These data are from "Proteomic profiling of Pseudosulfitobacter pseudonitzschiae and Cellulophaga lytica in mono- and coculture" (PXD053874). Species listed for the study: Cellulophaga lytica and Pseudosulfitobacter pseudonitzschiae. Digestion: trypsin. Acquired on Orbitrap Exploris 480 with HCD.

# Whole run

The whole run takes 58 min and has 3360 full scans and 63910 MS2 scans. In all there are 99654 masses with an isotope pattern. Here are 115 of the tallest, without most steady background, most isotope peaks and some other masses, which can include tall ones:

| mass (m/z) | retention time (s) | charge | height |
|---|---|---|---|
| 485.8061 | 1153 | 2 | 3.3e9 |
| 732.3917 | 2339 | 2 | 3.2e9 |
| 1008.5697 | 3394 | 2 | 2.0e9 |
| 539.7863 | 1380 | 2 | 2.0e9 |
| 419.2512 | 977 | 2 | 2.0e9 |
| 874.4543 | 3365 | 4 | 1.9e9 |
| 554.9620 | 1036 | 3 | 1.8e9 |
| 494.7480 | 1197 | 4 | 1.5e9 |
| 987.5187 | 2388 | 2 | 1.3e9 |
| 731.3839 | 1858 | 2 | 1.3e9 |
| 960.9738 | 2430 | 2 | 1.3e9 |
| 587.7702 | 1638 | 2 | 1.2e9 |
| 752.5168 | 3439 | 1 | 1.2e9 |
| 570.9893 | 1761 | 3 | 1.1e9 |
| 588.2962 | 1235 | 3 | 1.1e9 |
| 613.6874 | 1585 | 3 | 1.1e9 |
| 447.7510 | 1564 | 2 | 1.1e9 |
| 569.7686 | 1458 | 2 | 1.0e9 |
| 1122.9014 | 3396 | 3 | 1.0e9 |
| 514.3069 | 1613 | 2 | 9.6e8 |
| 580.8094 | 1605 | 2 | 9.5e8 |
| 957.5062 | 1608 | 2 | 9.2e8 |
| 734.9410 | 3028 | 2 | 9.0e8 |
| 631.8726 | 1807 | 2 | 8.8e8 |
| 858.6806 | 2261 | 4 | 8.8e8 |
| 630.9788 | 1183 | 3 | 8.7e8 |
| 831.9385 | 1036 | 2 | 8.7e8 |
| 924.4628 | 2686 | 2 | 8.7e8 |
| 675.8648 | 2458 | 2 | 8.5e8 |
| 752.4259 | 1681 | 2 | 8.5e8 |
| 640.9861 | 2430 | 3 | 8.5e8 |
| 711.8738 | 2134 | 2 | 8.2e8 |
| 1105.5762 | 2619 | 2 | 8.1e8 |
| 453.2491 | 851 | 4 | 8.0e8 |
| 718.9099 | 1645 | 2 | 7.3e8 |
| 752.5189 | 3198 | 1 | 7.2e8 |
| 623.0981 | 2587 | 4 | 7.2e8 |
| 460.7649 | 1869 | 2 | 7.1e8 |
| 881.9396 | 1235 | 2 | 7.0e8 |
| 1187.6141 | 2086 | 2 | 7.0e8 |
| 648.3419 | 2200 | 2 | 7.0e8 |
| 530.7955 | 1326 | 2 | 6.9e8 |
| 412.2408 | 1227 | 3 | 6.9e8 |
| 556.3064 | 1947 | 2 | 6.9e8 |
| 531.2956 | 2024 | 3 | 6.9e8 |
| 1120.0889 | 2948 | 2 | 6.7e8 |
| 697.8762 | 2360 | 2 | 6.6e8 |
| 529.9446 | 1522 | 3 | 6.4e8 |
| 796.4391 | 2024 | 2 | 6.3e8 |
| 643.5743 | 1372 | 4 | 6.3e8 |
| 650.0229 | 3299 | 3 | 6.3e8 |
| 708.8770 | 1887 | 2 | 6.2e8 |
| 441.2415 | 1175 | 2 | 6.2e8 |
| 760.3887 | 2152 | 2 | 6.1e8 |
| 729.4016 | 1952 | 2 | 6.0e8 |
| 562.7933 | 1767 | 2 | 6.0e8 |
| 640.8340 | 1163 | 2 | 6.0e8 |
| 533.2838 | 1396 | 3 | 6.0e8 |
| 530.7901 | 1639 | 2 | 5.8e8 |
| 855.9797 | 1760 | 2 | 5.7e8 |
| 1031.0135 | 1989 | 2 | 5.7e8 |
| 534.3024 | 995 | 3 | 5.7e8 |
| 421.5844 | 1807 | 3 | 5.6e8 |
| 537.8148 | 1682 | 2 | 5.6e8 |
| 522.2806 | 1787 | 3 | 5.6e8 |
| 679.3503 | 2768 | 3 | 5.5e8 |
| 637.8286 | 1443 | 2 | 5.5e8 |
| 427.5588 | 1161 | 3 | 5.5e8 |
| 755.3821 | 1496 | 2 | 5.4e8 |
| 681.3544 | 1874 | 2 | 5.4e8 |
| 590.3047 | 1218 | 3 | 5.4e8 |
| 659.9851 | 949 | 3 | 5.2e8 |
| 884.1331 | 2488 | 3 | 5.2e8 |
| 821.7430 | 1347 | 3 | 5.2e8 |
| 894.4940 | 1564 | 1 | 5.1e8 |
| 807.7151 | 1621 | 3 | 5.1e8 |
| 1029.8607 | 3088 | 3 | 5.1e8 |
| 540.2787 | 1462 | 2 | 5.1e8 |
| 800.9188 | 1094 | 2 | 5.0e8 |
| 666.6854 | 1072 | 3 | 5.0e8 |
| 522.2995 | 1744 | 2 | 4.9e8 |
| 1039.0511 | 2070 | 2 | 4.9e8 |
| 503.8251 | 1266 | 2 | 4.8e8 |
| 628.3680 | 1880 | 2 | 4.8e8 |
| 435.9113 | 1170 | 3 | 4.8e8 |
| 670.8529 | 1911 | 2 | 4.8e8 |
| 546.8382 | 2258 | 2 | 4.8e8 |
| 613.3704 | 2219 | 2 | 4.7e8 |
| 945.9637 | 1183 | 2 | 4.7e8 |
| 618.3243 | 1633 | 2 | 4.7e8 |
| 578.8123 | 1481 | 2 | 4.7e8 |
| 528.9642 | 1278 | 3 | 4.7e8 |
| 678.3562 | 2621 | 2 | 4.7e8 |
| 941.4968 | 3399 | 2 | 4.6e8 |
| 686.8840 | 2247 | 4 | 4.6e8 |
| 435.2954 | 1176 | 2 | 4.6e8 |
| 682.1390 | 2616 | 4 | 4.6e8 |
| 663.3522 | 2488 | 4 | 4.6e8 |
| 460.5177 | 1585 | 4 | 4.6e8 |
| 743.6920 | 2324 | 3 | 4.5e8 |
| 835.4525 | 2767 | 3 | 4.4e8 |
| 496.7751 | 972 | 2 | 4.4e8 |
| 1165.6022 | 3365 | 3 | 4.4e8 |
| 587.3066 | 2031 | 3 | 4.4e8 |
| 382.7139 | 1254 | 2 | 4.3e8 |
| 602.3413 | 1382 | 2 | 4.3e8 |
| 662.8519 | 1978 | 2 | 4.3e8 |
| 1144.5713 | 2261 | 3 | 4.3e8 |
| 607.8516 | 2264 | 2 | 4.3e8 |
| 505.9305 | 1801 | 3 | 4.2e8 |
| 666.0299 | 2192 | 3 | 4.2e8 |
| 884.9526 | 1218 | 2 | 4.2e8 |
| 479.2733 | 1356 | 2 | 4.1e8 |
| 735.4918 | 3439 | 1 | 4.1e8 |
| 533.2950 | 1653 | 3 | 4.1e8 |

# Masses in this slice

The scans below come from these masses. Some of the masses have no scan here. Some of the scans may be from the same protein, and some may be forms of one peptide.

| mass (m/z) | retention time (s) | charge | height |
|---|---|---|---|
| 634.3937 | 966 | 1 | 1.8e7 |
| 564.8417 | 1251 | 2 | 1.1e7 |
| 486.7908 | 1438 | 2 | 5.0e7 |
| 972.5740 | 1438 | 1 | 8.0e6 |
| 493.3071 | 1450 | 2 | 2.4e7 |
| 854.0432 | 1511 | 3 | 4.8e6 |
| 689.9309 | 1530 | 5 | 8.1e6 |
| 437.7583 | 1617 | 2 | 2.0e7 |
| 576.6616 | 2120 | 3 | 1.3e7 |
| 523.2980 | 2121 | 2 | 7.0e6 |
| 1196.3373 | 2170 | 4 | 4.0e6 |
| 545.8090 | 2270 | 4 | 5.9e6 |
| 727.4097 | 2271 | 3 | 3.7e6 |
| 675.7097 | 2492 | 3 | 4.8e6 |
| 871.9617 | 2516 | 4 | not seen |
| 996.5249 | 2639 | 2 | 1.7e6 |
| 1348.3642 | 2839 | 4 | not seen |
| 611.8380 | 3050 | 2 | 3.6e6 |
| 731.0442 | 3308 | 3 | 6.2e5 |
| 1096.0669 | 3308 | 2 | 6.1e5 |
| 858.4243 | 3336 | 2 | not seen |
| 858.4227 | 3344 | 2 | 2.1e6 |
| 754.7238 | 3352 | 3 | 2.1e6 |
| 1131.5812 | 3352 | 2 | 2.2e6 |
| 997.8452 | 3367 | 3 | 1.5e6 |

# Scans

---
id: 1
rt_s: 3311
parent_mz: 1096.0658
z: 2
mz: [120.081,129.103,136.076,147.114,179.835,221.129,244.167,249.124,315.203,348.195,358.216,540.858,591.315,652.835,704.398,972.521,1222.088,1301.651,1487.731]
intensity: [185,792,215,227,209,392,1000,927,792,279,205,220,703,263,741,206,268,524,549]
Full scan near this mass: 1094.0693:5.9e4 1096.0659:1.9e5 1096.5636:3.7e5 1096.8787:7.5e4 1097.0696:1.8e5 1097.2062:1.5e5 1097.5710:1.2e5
Interpreted peaks: 120.08 (imm(F)), 129.10 (y1-H2O), 136.08 (imm(Y)), 147.11 (y1), 221.13 (a2), 244.17 (y2), 249.12 (b2), 315.20 (y3), 348.20 (b3), 591.32 (b5), 652.84 (b11²⁺), 704.40 (b6), 1301.65 (y11), 1487.73 (y12)
Top candidate: TFVKDIWDLADYFYVAPK (99%)
From: Glutamate--tRNA ligase (gltX, F0RHB1)

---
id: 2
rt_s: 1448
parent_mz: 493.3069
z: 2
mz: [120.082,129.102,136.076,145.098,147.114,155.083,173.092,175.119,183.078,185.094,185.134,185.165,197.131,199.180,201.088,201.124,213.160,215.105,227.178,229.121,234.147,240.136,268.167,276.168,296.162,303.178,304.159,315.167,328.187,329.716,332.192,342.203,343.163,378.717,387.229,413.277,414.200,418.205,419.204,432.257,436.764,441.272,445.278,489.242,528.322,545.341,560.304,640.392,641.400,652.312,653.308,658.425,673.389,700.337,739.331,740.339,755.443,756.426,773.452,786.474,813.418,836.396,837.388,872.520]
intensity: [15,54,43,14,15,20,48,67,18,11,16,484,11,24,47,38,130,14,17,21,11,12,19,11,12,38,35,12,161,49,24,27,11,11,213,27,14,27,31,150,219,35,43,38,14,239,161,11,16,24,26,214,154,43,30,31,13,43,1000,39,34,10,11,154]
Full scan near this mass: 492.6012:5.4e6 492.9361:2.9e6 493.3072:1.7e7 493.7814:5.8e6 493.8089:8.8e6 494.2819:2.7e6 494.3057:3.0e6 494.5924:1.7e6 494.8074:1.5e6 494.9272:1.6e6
Interpreted peaks: 175.12 (y1), 185.17 (a2), 199.18 (internal LL-CO), 213.16 (b2), 215.11 (internal VD), 227.18 (internal LL), 304.16 (y2), 328.19 (b3), 329.72 (y5²⁺), 342.20 (internal DLL), 378.72 (y6-NH3²⁺), 387.23 (y6²⁺), 413.28 (a4), 432.26 (y3), 436.76 (y7²⁺), 441.27 (b4), 545.34 (y4), 641.40 (y5-NH3), 658.43 (y5), 755.44 (y6-H2O), 756.43 (y6-NH3), 773.45 (y6), 872.52 (y7)
Top candidate: LVDLLKER (99%)
From: Glutamate--tRNA ligase (gltX, F0RHB1)
Likely also present: EKILGVPSYADAGR/3 at m/z 492.60, with 303.18 (y3), 418.21 (y4), 489.24 (y5), 836.40 (y8)

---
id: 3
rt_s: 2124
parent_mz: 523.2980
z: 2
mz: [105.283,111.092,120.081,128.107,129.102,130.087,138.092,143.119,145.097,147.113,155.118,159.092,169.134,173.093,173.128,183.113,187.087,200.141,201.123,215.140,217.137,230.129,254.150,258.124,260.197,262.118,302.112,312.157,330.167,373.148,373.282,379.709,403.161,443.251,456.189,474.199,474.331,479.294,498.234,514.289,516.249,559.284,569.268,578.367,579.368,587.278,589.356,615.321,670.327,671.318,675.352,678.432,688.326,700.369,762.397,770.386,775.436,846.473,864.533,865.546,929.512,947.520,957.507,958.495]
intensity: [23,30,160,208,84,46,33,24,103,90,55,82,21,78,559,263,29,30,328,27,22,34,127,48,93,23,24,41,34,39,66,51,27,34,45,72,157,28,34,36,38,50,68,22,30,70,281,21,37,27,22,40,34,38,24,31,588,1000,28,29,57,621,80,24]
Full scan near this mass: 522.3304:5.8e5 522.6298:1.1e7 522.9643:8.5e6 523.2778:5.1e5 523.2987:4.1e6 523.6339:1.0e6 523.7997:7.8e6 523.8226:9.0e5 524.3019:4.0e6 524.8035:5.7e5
Interpreted peaks: none
Top candidate: unassigned

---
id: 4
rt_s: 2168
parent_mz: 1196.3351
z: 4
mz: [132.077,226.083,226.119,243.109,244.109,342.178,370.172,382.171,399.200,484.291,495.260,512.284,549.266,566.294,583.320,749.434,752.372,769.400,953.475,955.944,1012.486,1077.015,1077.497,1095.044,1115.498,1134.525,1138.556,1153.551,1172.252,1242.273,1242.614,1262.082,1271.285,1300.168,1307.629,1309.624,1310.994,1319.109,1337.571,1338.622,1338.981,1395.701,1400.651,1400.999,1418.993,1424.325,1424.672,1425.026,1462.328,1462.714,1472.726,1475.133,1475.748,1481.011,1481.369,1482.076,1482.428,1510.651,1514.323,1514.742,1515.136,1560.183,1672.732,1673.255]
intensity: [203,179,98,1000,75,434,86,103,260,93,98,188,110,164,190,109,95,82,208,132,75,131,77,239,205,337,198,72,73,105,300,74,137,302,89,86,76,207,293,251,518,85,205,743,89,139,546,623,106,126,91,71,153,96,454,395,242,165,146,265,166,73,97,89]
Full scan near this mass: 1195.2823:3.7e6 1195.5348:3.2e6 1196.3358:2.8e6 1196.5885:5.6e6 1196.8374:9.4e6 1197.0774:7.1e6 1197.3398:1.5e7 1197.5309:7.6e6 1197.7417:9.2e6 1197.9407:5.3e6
Interpreted peaks: none
Top candidate: none found

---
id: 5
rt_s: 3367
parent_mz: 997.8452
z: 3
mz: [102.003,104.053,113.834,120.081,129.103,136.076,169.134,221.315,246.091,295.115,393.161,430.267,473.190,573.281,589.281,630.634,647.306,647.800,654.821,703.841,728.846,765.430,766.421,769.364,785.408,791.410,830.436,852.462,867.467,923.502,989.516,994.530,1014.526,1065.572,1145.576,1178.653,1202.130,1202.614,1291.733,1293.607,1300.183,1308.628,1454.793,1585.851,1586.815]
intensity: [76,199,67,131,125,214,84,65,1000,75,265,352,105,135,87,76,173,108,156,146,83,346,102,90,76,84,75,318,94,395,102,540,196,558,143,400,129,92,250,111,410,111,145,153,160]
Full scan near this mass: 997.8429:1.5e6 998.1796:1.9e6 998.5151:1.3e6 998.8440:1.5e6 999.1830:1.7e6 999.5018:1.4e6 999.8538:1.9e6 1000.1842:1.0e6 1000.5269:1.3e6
Interpreted peaks: 104.05 (imm(M)), 120.08 (imm(F)), 129.10 (y1-H2O), 136.08 (imm(Y)), 246.09 (b2), 295.12 (internal MY), 393.16 (b3), 430.27 (y4), 473.19 (b4-NH3), 589.28 (b5), 765.43 (y7), 852.46 (y8), 923.50 (y9), 994.53 (y10), 1065.57 (y11), 1178.65 (y12), 1202.13 (y23²⁺), 1291.73 (y13), 1293.61 (b12), 1300.18 (y25²⁺), 1454.79 (y14), 1585.85 (y15)
Top candidate: MNFPVGGYNEALIMYILAAASPTHPVSK (99%)
From: Glycoamylase-like domain-containing protein (Celly_1280, F0RGS9)

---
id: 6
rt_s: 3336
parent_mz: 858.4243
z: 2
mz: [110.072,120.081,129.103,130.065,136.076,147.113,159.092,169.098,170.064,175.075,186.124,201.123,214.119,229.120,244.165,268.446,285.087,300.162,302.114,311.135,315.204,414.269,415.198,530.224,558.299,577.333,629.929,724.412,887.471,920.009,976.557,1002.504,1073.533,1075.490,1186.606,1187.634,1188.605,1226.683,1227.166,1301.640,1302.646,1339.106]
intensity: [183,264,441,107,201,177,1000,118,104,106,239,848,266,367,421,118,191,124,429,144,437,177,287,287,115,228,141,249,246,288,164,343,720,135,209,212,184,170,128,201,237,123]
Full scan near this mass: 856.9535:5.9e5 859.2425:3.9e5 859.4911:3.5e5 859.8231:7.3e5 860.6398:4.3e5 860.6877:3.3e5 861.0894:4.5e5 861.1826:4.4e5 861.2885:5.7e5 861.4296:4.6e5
Against scan 1, this peptide measures about 475.28 Da lighter. The peaks in common include that scan's y1, y2, y3 and y11. Moved by the same mass: scan 1's b6 to 229.12 (b2 here).
Interpreted peaks: 120.08 (imm(F)), 129.10 (y1-H2O), 136.08 (imm(Y)), 147.11 (y1), 159.09 (imm(W)), 169.10 (internal AP), 201.12 (a2), 229.12 (b2), 244.17 (y2), 302.11 (internal WD), 315.20 (y3), 414.27 (y4), 415.20 (b3), 530.22 (b4), 577.33 (y5), 724.41 (y6), 887.47 (y7), 1002.50 (y8), 1073.53 (y9), 1186.61 (y10), 1301.64 (y11), 1302.65 (y11+i)
Top candidate: DIWDLADYFYVAPK (99%)
From: Glutamate--tRNA ligase (gltX, F0RHB1)

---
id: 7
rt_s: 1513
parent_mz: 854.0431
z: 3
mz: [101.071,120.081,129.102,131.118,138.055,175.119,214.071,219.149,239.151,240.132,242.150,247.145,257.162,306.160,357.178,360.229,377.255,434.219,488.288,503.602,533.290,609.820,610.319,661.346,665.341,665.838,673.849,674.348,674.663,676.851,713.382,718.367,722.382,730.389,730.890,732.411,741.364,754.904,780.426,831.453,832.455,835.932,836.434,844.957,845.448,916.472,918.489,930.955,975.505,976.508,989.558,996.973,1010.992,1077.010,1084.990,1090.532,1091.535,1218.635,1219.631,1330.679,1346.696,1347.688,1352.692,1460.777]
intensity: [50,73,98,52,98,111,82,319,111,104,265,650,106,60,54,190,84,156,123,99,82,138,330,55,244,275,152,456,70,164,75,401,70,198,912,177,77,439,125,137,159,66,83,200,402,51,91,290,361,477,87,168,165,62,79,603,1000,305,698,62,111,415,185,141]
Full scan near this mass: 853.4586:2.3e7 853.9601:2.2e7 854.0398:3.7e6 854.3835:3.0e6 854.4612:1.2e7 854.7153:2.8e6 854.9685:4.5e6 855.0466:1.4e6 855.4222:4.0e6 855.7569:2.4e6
Interpreted peaks: none
Top candidate: unknown
Part of the spectrum fits: FVIQKDGSIGQVQMR/2 at m/z 853.46, with 175.12 (y1), 247.15 (b2), 306.16 (y2), 360.23 (b3), 434.22 (y3), 488.29 (b4), 533.29 (y4), 661.35 (y5), 718.37 (y6), 831.45 (y7), 975.51 (y9), 1090.53 (y10)

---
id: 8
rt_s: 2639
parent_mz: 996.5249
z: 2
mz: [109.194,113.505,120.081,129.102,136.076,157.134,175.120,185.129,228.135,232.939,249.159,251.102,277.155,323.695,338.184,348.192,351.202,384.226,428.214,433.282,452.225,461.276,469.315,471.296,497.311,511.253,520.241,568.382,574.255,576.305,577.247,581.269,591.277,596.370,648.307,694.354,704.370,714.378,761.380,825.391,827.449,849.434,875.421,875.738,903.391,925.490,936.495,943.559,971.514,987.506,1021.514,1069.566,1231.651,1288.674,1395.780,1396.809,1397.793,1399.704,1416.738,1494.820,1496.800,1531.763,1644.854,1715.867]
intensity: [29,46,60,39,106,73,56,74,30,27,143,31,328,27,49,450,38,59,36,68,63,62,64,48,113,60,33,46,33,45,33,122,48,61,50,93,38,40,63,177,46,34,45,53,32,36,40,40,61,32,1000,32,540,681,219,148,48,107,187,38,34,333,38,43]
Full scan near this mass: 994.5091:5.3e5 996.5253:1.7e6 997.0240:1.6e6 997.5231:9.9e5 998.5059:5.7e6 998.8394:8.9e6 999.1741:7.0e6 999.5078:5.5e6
Interpreted peaks: 136.08 (imm(Y)), 157.13 (internal LA-CO), 175.12 (y1), 185.13 (internal LA), 249.16 (a2), 277.16 (b2), 338.18 (y2), 348.19 (b3), 428.21 (internal AIDQ), 433.28 (a4), 452.23 (y3), 461.28 (b4), 511.25 (y8²⁺), 520.24 (internal IENY), 576.31 (b5), 581.27 (y4), 694.35 (y5), 704.37 (b6), 761.38 (b7), 825.39 (y6), 849.43 (y15-H2O²⁺), 971.51 (b9), 987.51 (parent-H2O²⁺), 1021.51 (y8), 1231.65 (y10), 1288.67 (y11), 1399.70 (y12-NH3), 1416.74 (y12), 1531.76 (y13), 1644.85 (y14), 1715.87 (y15)
Top candidate: YLAIDQGPIPVMIENYR (90%)
From: Glycoamylase-like domain-containing protein (Celly_1280, F0RGS9)

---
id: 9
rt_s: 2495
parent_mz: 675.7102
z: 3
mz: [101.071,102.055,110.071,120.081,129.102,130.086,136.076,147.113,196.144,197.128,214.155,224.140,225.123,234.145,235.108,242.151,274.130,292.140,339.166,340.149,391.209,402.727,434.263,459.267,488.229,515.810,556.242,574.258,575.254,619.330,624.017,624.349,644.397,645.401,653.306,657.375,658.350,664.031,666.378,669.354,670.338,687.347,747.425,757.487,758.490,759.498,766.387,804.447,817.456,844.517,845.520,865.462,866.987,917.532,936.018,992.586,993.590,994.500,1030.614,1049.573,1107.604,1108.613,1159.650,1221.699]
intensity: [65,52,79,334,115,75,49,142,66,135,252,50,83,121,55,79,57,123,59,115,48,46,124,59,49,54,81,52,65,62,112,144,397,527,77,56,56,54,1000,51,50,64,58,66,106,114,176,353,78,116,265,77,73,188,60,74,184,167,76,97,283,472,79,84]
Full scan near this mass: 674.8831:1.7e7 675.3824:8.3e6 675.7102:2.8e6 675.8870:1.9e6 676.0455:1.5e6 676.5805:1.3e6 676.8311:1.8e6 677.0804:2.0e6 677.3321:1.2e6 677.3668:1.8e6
Interpreted peaks: 102.06 (imm(E)), 110.07 (imm(H)), 120.08 (imm(F)), 129.10 (y1-H2O), 130.09 (y1-NH3), 147.11 (y1), 274.13 (b3-H2O), 292.14 (b3), 391.21 (b4), 402.73 (y7²⁺), 459.27 (y8²⁺), 515.81 (y9²⁺), 619.33 (y5), 624.02 (y16³⁺), 624.35 (y16³⁺+i), 653.31 (b6), 747.43 (y6), 766.39 (b7), 804.45 (y7), 817.46 (y14²⁺), 865.46 (b8), 866.99 (y15²⁺), 917.53 (y8), 994.50 (b9), 1030.61 (y9), 1159.65 (y10)
Top candidate: GPHVFDIVELLGKEETIK at M+1 (99%)
From: Glutamate--tRNA ligase (gltX, F0RHB1)

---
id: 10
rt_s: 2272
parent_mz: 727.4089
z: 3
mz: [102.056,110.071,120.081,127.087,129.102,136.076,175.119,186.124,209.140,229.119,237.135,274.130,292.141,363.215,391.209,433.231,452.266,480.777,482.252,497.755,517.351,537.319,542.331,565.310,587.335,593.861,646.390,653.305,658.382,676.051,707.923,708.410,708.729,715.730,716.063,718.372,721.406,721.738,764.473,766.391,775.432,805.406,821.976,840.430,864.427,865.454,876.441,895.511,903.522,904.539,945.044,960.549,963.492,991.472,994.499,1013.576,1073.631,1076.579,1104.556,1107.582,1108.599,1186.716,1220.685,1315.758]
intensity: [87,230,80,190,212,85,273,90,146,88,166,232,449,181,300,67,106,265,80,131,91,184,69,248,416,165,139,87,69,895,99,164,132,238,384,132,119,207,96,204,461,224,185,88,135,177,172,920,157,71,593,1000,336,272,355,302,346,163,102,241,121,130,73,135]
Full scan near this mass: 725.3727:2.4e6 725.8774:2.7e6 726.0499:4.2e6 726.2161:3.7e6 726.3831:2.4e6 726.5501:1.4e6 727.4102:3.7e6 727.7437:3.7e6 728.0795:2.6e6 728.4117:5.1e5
Interpreted peaks: 102.06 (imm(E)), 110.07 (imm(H)), 120.08 (imm(F)), 127.09 (a2), 175.12 (y1), 186.12 (internal GK), 209.14 (internal HV-CO), 229.12 (internal DI), 237.14 (internal HV), 274.13 (b3-H2O), 292.14 (b3), 363.22 (a4), 391.21 (b4), 433.23 (b8²⁺), 452.27 (y7²⁺), 480.78 (y8²⁺), 497.76 (b9²⁺), 517.35 (y4), 537.32 (y9²⁺), 593.86 (y10²⁺), 646.39 (y5), 653.31 (b6), 658.38 (y11²⁺), 676.05 (y17³⁺), 707.92 (y12²⁺), 721.41 (parent-H2O³⁺), 721.74 (parent-NH3³⁺), 766.39 (b7), 775.43 (y6), 821.98 (y14²⁺), 865.45 (b8), 895.51 (y15²⁺), 903.52 (y7), 945.04 (y16²⁺), 960.55 (y8), 994.50 (b9), 1013.58 (y17²⁺), 1073.63 (y9), 1107.58 (b10), 1186.72 (y10), 1315.76 (y11)
Top candidate: GPHVFDIVELLGKEETIKR (99%)
From: Glutamate--tRNA ligase (gltX, F0RHB1)

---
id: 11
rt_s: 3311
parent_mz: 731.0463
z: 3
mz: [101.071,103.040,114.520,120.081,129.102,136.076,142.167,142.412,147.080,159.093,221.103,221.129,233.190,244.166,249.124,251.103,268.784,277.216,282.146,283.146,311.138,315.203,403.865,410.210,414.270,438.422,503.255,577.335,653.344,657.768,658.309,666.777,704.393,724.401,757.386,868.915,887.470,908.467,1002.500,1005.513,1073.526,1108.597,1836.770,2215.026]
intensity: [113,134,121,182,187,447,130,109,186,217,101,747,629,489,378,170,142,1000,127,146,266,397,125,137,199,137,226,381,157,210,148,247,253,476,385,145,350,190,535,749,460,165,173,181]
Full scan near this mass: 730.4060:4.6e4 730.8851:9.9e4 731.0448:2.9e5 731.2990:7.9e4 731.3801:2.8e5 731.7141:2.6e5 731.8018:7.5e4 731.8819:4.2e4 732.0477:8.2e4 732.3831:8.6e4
Same neutral mass as scan 1, in a different charge state and at about the same time. Shared peaks include that scan's b2, b6, y2 and y3.
Interpreted peaks: 120.08 (imm(F)), 129.10 (y1-H2O), 136.08 (imm(Y)), 159.09 (imm(W)), 221.13 (a2), 244.17 (y2), 249.12 (b2), 283.15 (internal YF-CO), 311.14 (internal YF), 315.20 (y3), 410.21 (internal FYV), 414.27 (y4), 503.26 (b8²⁺), 577.34 (y5), 704.39 (b6), 724.40 (y6), 887.47 (y7), 1002.50 (y8), 1005.51 (b8), 1073.53 (y9)
Top candidate: TFVKDIWDLADYFYVAPK (99%)
From: Glutamate--tRNA ligase (gltX, F0RHB1)

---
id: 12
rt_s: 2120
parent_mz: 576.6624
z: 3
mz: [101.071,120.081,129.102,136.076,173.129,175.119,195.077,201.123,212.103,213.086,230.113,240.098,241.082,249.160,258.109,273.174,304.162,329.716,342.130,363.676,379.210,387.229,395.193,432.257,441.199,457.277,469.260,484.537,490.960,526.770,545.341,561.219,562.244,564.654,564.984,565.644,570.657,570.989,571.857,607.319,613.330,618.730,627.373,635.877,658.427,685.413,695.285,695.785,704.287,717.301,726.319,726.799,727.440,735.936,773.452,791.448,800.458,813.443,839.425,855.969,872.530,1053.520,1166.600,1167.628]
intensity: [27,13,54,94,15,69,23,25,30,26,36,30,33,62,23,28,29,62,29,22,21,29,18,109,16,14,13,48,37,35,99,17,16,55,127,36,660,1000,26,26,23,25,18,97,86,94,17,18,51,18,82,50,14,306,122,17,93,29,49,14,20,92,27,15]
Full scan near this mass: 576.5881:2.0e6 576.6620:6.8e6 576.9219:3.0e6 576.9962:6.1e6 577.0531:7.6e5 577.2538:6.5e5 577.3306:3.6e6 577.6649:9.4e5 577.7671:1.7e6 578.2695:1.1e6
Against scan 2, this peptide measures about 742.37 Da heavier. The peaks in common include scan 2's y1, y2, y3, y4, y5, y5²⁺, y6 and y6²⁺.
Interpreted peaks: 101.07 (a1), 173.13 (internal TV-CO), 175.12 (y1), 201.12 (internal TV), 230.11 (a2), 240.10 (b2-H2O), 241.08 (b2-NH3), 258.11 (b2), 273.17 (y4²⁺), 304.16 (y2), 329.72 (y5²⁺), 342.13 (b3-NH3), 363.68 (b6-NH3²⁺), 387.23 (y6²⁺), 432.26 (y3), 441.20 (b4-NH3), 457.28 (y11³⁺), 469.26 (b8-H2O²⁺), 490.96 (y12³⁺), 526.77 (b9-H2O²⁺), 545.34 (y4), 570.66 (parent-H2O³⁺), 570.99 (parent-NH3³⁺), 635.88 (y10²⁺), 658.43 (y5), 685.41 (y11²⁺), 735.94 (y12²⁺), 773.45 (y6), 791.45 (y13-H2O²⁺), 800.46 (y13²⁺), 839.43 (b7-NH3), 1053.52 (b9-NH3), 1166.60 (b10-NH3)
Top candidate: QETVERLVDLLKER (99%)
From: Glutamate--tRNA ligase (gltX, F0RHB1)

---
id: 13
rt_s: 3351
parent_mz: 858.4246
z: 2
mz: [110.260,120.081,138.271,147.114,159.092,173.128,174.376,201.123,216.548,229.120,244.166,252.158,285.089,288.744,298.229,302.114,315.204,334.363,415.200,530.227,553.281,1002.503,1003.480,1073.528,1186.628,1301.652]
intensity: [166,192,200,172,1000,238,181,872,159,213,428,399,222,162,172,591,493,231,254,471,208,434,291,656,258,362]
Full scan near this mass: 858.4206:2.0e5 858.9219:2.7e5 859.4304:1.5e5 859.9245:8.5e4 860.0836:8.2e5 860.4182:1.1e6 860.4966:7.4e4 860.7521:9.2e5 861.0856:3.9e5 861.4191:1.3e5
Same precursor as scan 6 and at about the same time. The peaks in common include scan 6's b4, y1, y2, y3, y8, y9, y10 and y11.
Interpreted peaks: 120.08 (imm(F)), 147.11 (y1), 159.09 (imm(W)), 201.12 (a2), 229.12 (b2), 244.17 (y2), 302.11 (internal WD), 315.20 (y3), 415.20 (b3), 530.23 (b4), 1002.50 (y8), 1073.53 (y9), 1186.63 (y10), 1301.65 (y11)
Top candidate: DIWDLADYFYVAPK (99%)
From: Glutamate--tRNA ligase (gltX, F0RHB1)

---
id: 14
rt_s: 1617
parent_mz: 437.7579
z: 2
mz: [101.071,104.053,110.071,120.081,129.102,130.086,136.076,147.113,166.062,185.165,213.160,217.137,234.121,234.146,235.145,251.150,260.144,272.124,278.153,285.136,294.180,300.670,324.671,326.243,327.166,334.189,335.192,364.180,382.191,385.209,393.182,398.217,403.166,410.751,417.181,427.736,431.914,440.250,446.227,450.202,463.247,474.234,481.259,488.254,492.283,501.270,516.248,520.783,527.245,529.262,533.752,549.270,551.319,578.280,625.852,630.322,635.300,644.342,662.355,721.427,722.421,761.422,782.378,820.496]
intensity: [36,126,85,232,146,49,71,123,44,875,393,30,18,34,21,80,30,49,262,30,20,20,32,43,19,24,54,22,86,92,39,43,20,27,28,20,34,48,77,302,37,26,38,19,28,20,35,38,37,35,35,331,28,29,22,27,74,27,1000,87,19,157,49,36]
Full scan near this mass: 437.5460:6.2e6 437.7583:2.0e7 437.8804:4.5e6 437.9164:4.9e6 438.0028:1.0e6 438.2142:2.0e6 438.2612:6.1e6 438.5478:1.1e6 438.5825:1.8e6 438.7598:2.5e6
Interpreted peaks: 104.05 (imm(M)), 129.10 (y1-H2O), 130.09 (y1-NH3), 147.11 (y1), 185.17 (a2), 213.16 (b2), 260.14 (y2-H2O), 272.12 (internal VGD), 278.15 (y2), 326.24 (b3), 385.21 (internal LVGD), 393.18 (y3), 403.17 (internal VGDM), 450.20 (y4), 549.27 (y5), 644.34 (y6-H2O), 662.36 (y6), 761.42 (y7)
Top candidate: LVLVGDMK (99%)
From: Glutamate--tRNA ligase (gltX, F0RHB1)

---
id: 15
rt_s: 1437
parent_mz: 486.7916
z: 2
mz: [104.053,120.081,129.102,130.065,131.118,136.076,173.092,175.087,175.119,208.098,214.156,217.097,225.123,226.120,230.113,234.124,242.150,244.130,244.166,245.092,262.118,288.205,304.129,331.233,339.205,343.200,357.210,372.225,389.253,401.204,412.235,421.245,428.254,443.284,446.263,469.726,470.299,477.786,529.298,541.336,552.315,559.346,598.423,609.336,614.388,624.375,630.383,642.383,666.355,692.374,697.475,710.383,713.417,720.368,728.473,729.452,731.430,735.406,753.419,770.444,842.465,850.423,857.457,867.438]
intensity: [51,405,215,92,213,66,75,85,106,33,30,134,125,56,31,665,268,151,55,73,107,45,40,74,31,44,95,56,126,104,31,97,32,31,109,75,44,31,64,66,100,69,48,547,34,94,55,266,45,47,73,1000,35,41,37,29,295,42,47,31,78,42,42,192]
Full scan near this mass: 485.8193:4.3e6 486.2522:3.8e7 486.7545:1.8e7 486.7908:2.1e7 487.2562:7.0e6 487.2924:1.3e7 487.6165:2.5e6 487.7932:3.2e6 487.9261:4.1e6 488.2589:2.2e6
Interpreted peaks: 214.16 (a2), 225.12 (b2-NH3), 242.15 (b2), 331.23 (y3), 343.20 (b3), 357.21 (y7-H2O²⁺), 401.20 (internal TAID), 421.25 (y8-H2O²⁺), 428.25 (y4-H2O), 446.26 (y4), 470.30 (internal IDKL), 477.79 (parent-H2O²⁺), 541.34 (y5-H2O), 559.35 (y5), 630.38 (y6), 713.42 (y7-H2O), 731.43 (y7), 753.42 (b7-NH3), 770.44 (b7), 842.47 (y8-NH3)
Top candidate: IQTAIDKLA (99%)
From: Glutamate--tRNA ligase (gltX, F0RHB1)
Likely also present: NFTGYTIR/2 at m/z 486.25, with 175.12 (y1), 262.12 (b2), 288.21 (y2), 389.25 (y3), 552.32 (y4), 609.34 (y5), 710.38 (y6), 857.46 (y7)

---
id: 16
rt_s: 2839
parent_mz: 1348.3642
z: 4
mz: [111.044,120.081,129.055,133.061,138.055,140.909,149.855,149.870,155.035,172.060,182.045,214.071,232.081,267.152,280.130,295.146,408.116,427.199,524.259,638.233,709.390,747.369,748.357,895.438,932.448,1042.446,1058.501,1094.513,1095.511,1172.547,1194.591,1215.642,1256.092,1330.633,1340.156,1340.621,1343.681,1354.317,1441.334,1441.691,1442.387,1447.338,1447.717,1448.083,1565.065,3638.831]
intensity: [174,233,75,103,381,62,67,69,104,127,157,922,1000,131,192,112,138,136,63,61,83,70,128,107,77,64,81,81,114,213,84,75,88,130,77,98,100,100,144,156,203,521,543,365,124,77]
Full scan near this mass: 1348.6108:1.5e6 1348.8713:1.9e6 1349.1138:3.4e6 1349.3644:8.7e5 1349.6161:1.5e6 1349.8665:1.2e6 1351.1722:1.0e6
Interpreted peaks: none
Top candidate: not identified

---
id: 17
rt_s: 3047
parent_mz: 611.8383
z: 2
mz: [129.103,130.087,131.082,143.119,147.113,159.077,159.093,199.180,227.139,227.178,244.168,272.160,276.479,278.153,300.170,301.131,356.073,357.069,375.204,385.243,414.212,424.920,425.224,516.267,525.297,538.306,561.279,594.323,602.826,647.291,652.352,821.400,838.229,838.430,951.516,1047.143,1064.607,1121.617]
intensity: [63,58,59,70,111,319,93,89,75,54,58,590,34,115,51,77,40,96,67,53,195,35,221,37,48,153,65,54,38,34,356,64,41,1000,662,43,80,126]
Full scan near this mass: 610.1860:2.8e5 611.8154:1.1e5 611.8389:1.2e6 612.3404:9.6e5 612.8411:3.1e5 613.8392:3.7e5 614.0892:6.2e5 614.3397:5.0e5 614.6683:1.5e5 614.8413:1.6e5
Interpreted peaks: 129.10 (y1-H2O), 130.09 (y1-NH3), 131.08 (a2), 147.11 (y1), 159.08 (b2), 159.09 (imm(W)), 199.18 (internal LL-CO), 227.18 (internal LL), 244.17 (a3), 272.16 (b3), 278.15 (y2), 300.17 (internal LW), 301.13 (internal WN), 375.20 (internal NLF), 385.24 (b4), 414.21 (internal LWN), 425.22 (y3), 538.31 (y4), 602.83 (parent-H2O²⁺), 652.35 (y5), 821.40 (y6-NH3), 838.43 (y6), 951.52 (y7), 1064.61 (y8), 1121.62 (y9)
Top candidate: TGLLWNLFMK (99%)
From: Glycoamylase-like domain-containing protein (Celly_1280, F0RGS9)

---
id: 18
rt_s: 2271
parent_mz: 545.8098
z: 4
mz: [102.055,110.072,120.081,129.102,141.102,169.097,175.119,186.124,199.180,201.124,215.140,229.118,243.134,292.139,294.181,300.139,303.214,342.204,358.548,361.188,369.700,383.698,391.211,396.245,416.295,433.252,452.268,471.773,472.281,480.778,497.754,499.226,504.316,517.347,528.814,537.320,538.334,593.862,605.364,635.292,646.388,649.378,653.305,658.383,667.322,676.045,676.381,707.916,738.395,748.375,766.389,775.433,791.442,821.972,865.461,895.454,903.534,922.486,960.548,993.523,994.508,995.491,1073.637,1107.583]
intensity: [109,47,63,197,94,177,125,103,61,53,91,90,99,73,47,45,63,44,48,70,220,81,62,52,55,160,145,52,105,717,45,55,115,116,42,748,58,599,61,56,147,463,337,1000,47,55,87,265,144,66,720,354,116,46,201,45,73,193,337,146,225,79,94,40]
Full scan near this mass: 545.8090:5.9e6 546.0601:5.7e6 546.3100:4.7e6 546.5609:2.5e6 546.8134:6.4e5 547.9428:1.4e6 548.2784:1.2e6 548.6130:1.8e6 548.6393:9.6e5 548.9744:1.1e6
Same neutral mass as scan 10, at another charge and at about the same time. Recurring here: scan 10's y8²⁺, y9, y9²⁺, y10²⁺, y11²⁺, y12²⁺, y14²⁺ and y17³⁺.
Interpreted peaks: 102.06 (imm(E)), 110.07 (imm(H)), 120.08 (imm(F)), 175.12 (y1), 186.12 (internal GK), 201.12 (internal DI-CO), 215.14 (internal TI), 229.12 (internal DI), 243.13 (internal EL), 292.14 (b3), 303.21 (y2), 342.20 (internal IVE), 358.55 (y9³⁺), 383.70 (b7²⁺), 391.21 (b4), 396.25 (y10³⁺), 416.30 (y3), 452.27 (y7²⁺), 471.77 (y8-H2O²⁺), 472.28 (y12³⁺), 480.78 (y8²⁺), 497.75 (b9²⁺), 517.35 (y4), 537.32 (y9²⁺), 593.86 (y10²⁺), 635.29 (b6-H2O), 646.39 (y5), 649.38 (y11-H2O²⁺), 653.31 (b6), 658.38 (y11²⁺), 676.05 (y17³⁺), 676.38 (y17³⁺+i), 707.92 (y12²⁺), 738.40 (a7), 748.38 (b7-H2O), 766.39 (b7), 775.43 (y6), 821.97 (y14²⁺), 865.46 (b8), 903.53 (y7), 960.55 (y8), 994.51 (b9), 1073.64 (y9), 1107.58 (b10)
Top candidate: GPHVFDIVELLGKEETIKR (99%)
From: Glutamate--tRNA ligase (gltX, F0RHB1)

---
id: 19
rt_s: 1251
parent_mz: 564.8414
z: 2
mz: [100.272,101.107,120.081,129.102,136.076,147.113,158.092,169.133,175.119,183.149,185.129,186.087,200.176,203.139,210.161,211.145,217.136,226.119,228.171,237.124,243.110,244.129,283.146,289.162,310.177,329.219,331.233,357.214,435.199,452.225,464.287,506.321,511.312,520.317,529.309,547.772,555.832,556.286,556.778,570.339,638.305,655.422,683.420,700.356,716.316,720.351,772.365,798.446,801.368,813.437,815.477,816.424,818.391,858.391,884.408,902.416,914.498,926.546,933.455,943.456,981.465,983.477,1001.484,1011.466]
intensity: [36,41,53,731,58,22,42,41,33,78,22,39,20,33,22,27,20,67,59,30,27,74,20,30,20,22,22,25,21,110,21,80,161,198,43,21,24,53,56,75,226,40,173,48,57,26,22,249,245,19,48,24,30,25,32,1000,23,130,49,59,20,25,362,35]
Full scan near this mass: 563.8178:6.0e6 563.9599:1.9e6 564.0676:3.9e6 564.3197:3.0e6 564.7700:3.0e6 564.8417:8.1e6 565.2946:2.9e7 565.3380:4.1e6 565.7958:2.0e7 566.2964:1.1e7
Interpreted peaks: 101.11 (imm(K)), 185.13 (y2-H2O), 203.14 (y2), 331.23 (y3), 357.21 (y7-H2O²⁺), 511.31 (b9-H2O²⁺), 520.32 (b9²⁺), 555.83 (parent-H2O²⁺), 570.34 (b5), 655.42 (a6), 683.42 (b6), 798.45 (b7), 926.55 (b8)
Top candidate: RIQTAIDKLA (99%)
From: Glutamate--tRNA ligase (gltX, F0RHB1)
Likely also present: KVTYWYGGR/2 at m/z 565.30, with 175.12 (y1), 228.17 (b2), 289.16 (y3), 329.22 (b3), 452.23 (y4), 638.31 (y5), 801.37 (y6), 902.42 (y7), 1001.48 (y8)

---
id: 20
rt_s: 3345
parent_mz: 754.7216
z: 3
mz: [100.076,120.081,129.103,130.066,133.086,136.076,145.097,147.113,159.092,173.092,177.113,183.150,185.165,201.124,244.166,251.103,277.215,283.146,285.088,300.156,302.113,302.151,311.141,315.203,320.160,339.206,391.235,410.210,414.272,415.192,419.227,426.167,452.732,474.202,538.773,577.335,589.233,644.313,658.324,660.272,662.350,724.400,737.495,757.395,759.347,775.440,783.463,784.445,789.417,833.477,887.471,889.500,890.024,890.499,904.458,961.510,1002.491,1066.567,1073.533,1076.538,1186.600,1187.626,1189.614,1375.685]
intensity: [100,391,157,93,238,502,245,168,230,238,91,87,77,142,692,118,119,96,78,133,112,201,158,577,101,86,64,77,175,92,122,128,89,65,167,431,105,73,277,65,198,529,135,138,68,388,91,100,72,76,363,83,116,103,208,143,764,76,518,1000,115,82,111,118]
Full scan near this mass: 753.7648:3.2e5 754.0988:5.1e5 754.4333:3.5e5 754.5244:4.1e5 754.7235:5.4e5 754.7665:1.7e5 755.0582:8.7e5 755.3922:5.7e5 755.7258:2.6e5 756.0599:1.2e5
Against scan 11, the neutral mass is about 71.03 Da heavier. The peaks in common include scan 11's y2, y3, y4, y5, y6, y7, y8 and y9. Shifted by that mass, divided by the ion's charge: scan 11's b8 to 1076.54 (b9 here), b8²⁺ to 538.77 (b9²⁺ here).
Interpreted peaks: 120.08 (imm(F)), 129.10 (y1-H2O), 136.08 (imm(Y)), 145.10 (a2), 147.11 (y1), 159.09 (imm(W)), 173.09 (b2), 244.17 (y2), 283.15 (internal YF-CO), 300.16 (internal DLA), 302.11 (internal WD), 302.15 (b3-H2O), 311.14 (internal YF), 315.20 (y3), 320.16 (b3), 391.24 (a4), 410.21 (internal FYV), 414.27 (y4), 419.23 (b4), 426.17 (internal DYF), 474.20 (internal YFY), 538.77 (b9²⁺), 577.34 (y5), 589.23 (internal DYFY), 662.35 (b6), 724.40 (y6), 775.44 (b7), 887.47 (y7), 961.51 (b8), 1002.49 (y8), 1073.53 (y9), 1076.54 (b9), 1186.60 (y10), 1189.61 (b10), 1375.69 (b12)
Top candidate: ATFVKDIWDLADYFYVAPK (99%)
From: Glutamate--tRNA ligase (gltX, F0RHB1)

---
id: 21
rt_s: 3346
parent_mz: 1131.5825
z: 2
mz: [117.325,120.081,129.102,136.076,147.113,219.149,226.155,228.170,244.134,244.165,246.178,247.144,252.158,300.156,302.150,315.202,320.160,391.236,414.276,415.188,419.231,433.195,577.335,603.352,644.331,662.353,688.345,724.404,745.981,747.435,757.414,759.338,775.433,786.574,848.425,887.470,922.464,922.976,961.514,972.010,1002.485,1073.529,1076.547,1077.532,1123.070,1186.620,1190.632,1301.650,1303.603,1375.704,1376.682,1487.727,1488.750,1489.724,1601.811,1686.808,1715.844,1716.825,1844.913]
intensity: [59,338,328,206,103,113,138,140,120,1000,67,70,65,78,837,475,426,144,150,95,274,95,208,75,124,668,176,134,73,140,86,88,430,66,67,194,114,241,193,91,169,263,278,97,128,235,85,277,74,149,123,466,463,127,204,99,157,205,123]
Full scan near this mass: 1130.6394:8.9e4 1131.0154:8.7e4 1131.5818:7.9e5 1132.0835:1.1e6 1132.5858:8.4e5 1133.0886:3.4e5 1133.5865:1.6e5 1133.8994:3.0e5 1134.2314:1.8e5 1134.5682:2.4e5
Same neutral mass as scan 20, in a different charge state and at about the same time. Recurring here: that scan's y3, y4, y5, y6, y7, y8, y9 and y10.
Interpreted peaks: 120.08 (imm(F)), 129.10 (y1-H2O), 136.08 (imm(Y)), 147.11 (y1), 219.15 (internal FV-CO), 226.16 (y2-H2O), 228.17 (internal VK), 244.17 (y2), 247.14 (internal FV), 300.16 (internal DLA), 302.15 (b3-H2O), 315.20 (y3), 320.16 (b3), 391.24 (a4), 414.28 (y4), 419.23 (b4), 577.34 (y5), 644.33 (b6-H2O), 662.35 (b6), 688.35 (b12²⁺), 724.40 (y6), 757.41 (b7-H2O), 775.43 (b7), 887.47 (y7), 922.46 (y15²⁺), 961.51 (b8), 972.01 (y16²⁺), 1002.49 (y8), 1073.53 (y9), 1076.55 (b9), 1123.07 (parent-NH3²⁺), 1186.62 (y10), 1301.65 (y11), 1375.70 (b12), 1487.73 (y12), 1715.84 (y14)
Top candidate: ATFVKDIWDLADYFYVAPK (99%)
From: Glutamate--tRNA ligase (gltX, F0RHB1)

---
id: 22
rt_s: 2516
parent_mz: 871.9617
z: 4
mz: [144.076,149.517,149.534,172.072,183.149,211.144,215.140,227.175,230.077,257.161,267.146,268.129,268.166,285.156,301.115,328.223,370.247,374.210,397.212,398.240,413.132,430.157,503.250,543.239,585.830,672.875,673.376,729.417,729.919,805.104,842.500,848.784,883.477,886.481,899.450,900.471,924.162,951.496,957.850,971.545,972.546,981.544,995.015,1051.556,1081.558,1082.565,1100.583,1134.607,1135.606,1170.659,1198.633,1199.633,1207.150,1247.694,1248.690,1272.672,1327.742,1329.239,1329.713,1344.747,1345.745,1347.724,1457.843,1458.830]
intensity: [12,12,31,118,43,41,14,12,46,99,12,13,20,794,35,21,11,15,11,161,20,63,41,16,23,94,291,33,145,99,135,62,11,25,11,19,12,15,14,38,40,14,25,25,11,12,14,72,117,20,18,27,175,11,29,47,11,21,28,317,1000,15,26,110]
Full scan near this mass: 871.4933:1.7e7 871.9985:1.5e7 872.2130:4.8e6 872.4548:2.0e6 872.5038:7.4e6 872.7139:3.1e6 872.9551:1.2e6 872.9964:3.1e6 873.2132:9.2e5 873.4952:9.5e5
Interpreted peaks: 230.08 (b2), 301.12 (b3), 413.13 (b4-NH3), 430.16 (b4), 543.24 (b5), 585.83 (y10²⁺), 805.10 (y21³⁺), 848.78 (y22³⁺), 886.48 (y23³⁺), 924.16 (y24³⁺), 951.50 (y16²⁺), 957.85 (y25³⁺), 981.54 (y26³⁺), 995.02 (y17²⁺), 1051.56 (y18²⁺), 1170.66 (y10), 1198.63 (y21-NH3²⁺), 1207.15 (y21²⁺), 1272.67 (y22²⁺)
Top candidate: DNAEIATLLMPTILSHVQETHPLAKQETVER (90%)
From: Glutamate--tRNA ligase (gltX, F0RHB1)
Likely also present: NGIIPIYEPGLESIVK/2 at m/z 871.49, with 172.07 (b2), 285.16 (b3), 398.24 (b4), 842.50 (y8), 971.55 (y9), 1134.61 (y10), 1247.69 (y11), 1344.75 (y12)

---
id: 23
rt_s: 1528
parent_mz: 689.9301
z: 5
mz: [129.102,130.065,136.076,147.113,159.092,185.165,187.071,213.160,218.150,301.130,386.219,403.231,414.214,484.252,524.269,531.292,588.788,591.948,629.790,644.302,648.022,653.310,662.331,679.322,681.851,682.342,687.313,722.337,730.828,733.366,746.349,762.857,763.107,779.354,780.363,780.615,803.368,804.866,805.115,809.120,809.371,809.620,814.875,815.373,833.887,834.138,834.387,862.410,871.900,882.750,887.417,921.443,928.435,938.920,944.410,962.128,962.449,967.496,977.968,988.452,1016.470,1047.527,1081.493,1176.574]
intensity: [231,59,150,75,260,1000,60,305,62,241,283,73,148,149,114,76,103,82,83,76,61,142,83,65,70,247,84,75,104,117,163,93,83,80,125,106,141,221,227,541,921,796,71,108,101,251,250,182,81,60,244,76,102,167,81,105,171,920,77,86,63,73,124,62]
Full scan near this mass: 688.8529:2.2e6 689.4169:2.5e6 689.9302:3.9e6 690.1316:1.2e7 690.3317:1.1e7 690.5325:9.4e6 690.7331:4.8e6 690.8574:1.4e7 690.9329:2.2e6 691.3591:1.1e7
Interpreted peaks: none
Top candidate: not identified

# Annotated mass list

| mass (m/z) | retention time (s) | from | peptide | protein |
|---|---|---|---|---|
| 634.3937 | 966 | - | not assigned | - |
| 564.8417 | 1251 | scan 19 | RIQTAIDKLA | gltX |
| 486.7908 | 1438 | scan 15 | IQTAIDKLA | gltX |
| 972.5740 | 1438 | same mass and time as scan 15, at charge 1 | IQTAIDKLA | gltX |
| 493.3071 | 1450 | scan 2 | LVDLLKER | gltX |
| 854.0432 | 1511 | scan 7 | not assigned | - |
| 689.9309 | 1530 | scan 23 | not assigned | - |
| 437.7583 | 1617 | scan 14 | LVLVGDMK | gltX |
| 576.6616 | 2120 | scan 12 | QETVERLVDLLKER | gltX |
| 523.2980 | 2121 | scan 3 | not assigned | - |
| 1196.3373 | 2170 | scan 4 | not assigned | - |
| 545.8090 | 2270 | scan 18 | GPHVFDIVELLGKEETIKR | gltX |
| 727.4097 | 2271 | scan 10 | GPHVFDIVELLGKEETIKR | gltX |
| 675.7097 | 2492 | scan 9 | GPHVFDIVELLGKEETIK at M+1 | gltX |
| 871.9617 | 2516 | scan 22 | DNAEIATLLMPTILSHVQETHPLAKQETVER | gltX |
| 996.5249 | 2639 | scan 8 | YLAIDQGPIPVMIENYR | Glycoamylase-like domain-containing protein (F0RGS9) |
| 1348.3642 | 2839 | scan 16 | not assigned | - |
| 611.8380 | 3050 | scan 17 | TGLLWNLFMK | Glycoamylase-like domain-containing protein (F0RGS9) |
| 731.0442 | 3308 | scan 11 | TFVKDIWDLADYFYVAPK | gltX |
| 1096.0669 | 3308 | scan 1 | TFVKDIWDLADYFYVAPK | gltX |
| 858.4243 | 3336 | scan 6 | DIWDLADYFYVAPK | gltX |
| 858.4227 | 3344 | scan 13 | DIWDLADYFYVAPK | gltX |
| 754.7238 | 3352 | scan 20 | ATFVKDIWDLADYFYVAPK | gltX |
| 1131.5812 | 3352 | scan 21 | ATFVKDIWDLADYFYVAPK | gltX |
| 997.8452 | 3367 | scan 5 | MNFPVGGYNEALIMYILAAASPTHPVSK | Glycoamylase-like domain-containing protein (F0RGS9) |

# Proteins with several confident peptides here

- Scans 1, 2, 6, 9, 10, 11, 12, 13, 14, 15, 18, 19, 20, 21 and 22: 11 peptides of Glutamate--tRNA ligase (gltX, F0RHB1). These scans cover residues 350-407 and 468-503 of its 503 residues.
- Scans 5, 8 and 17: 3 peptides of Glycoamylase-like domain-containing protein (Celly_1280, F0RGS9). These scans cover residues 206-233 and 398-424 of its 445 residues.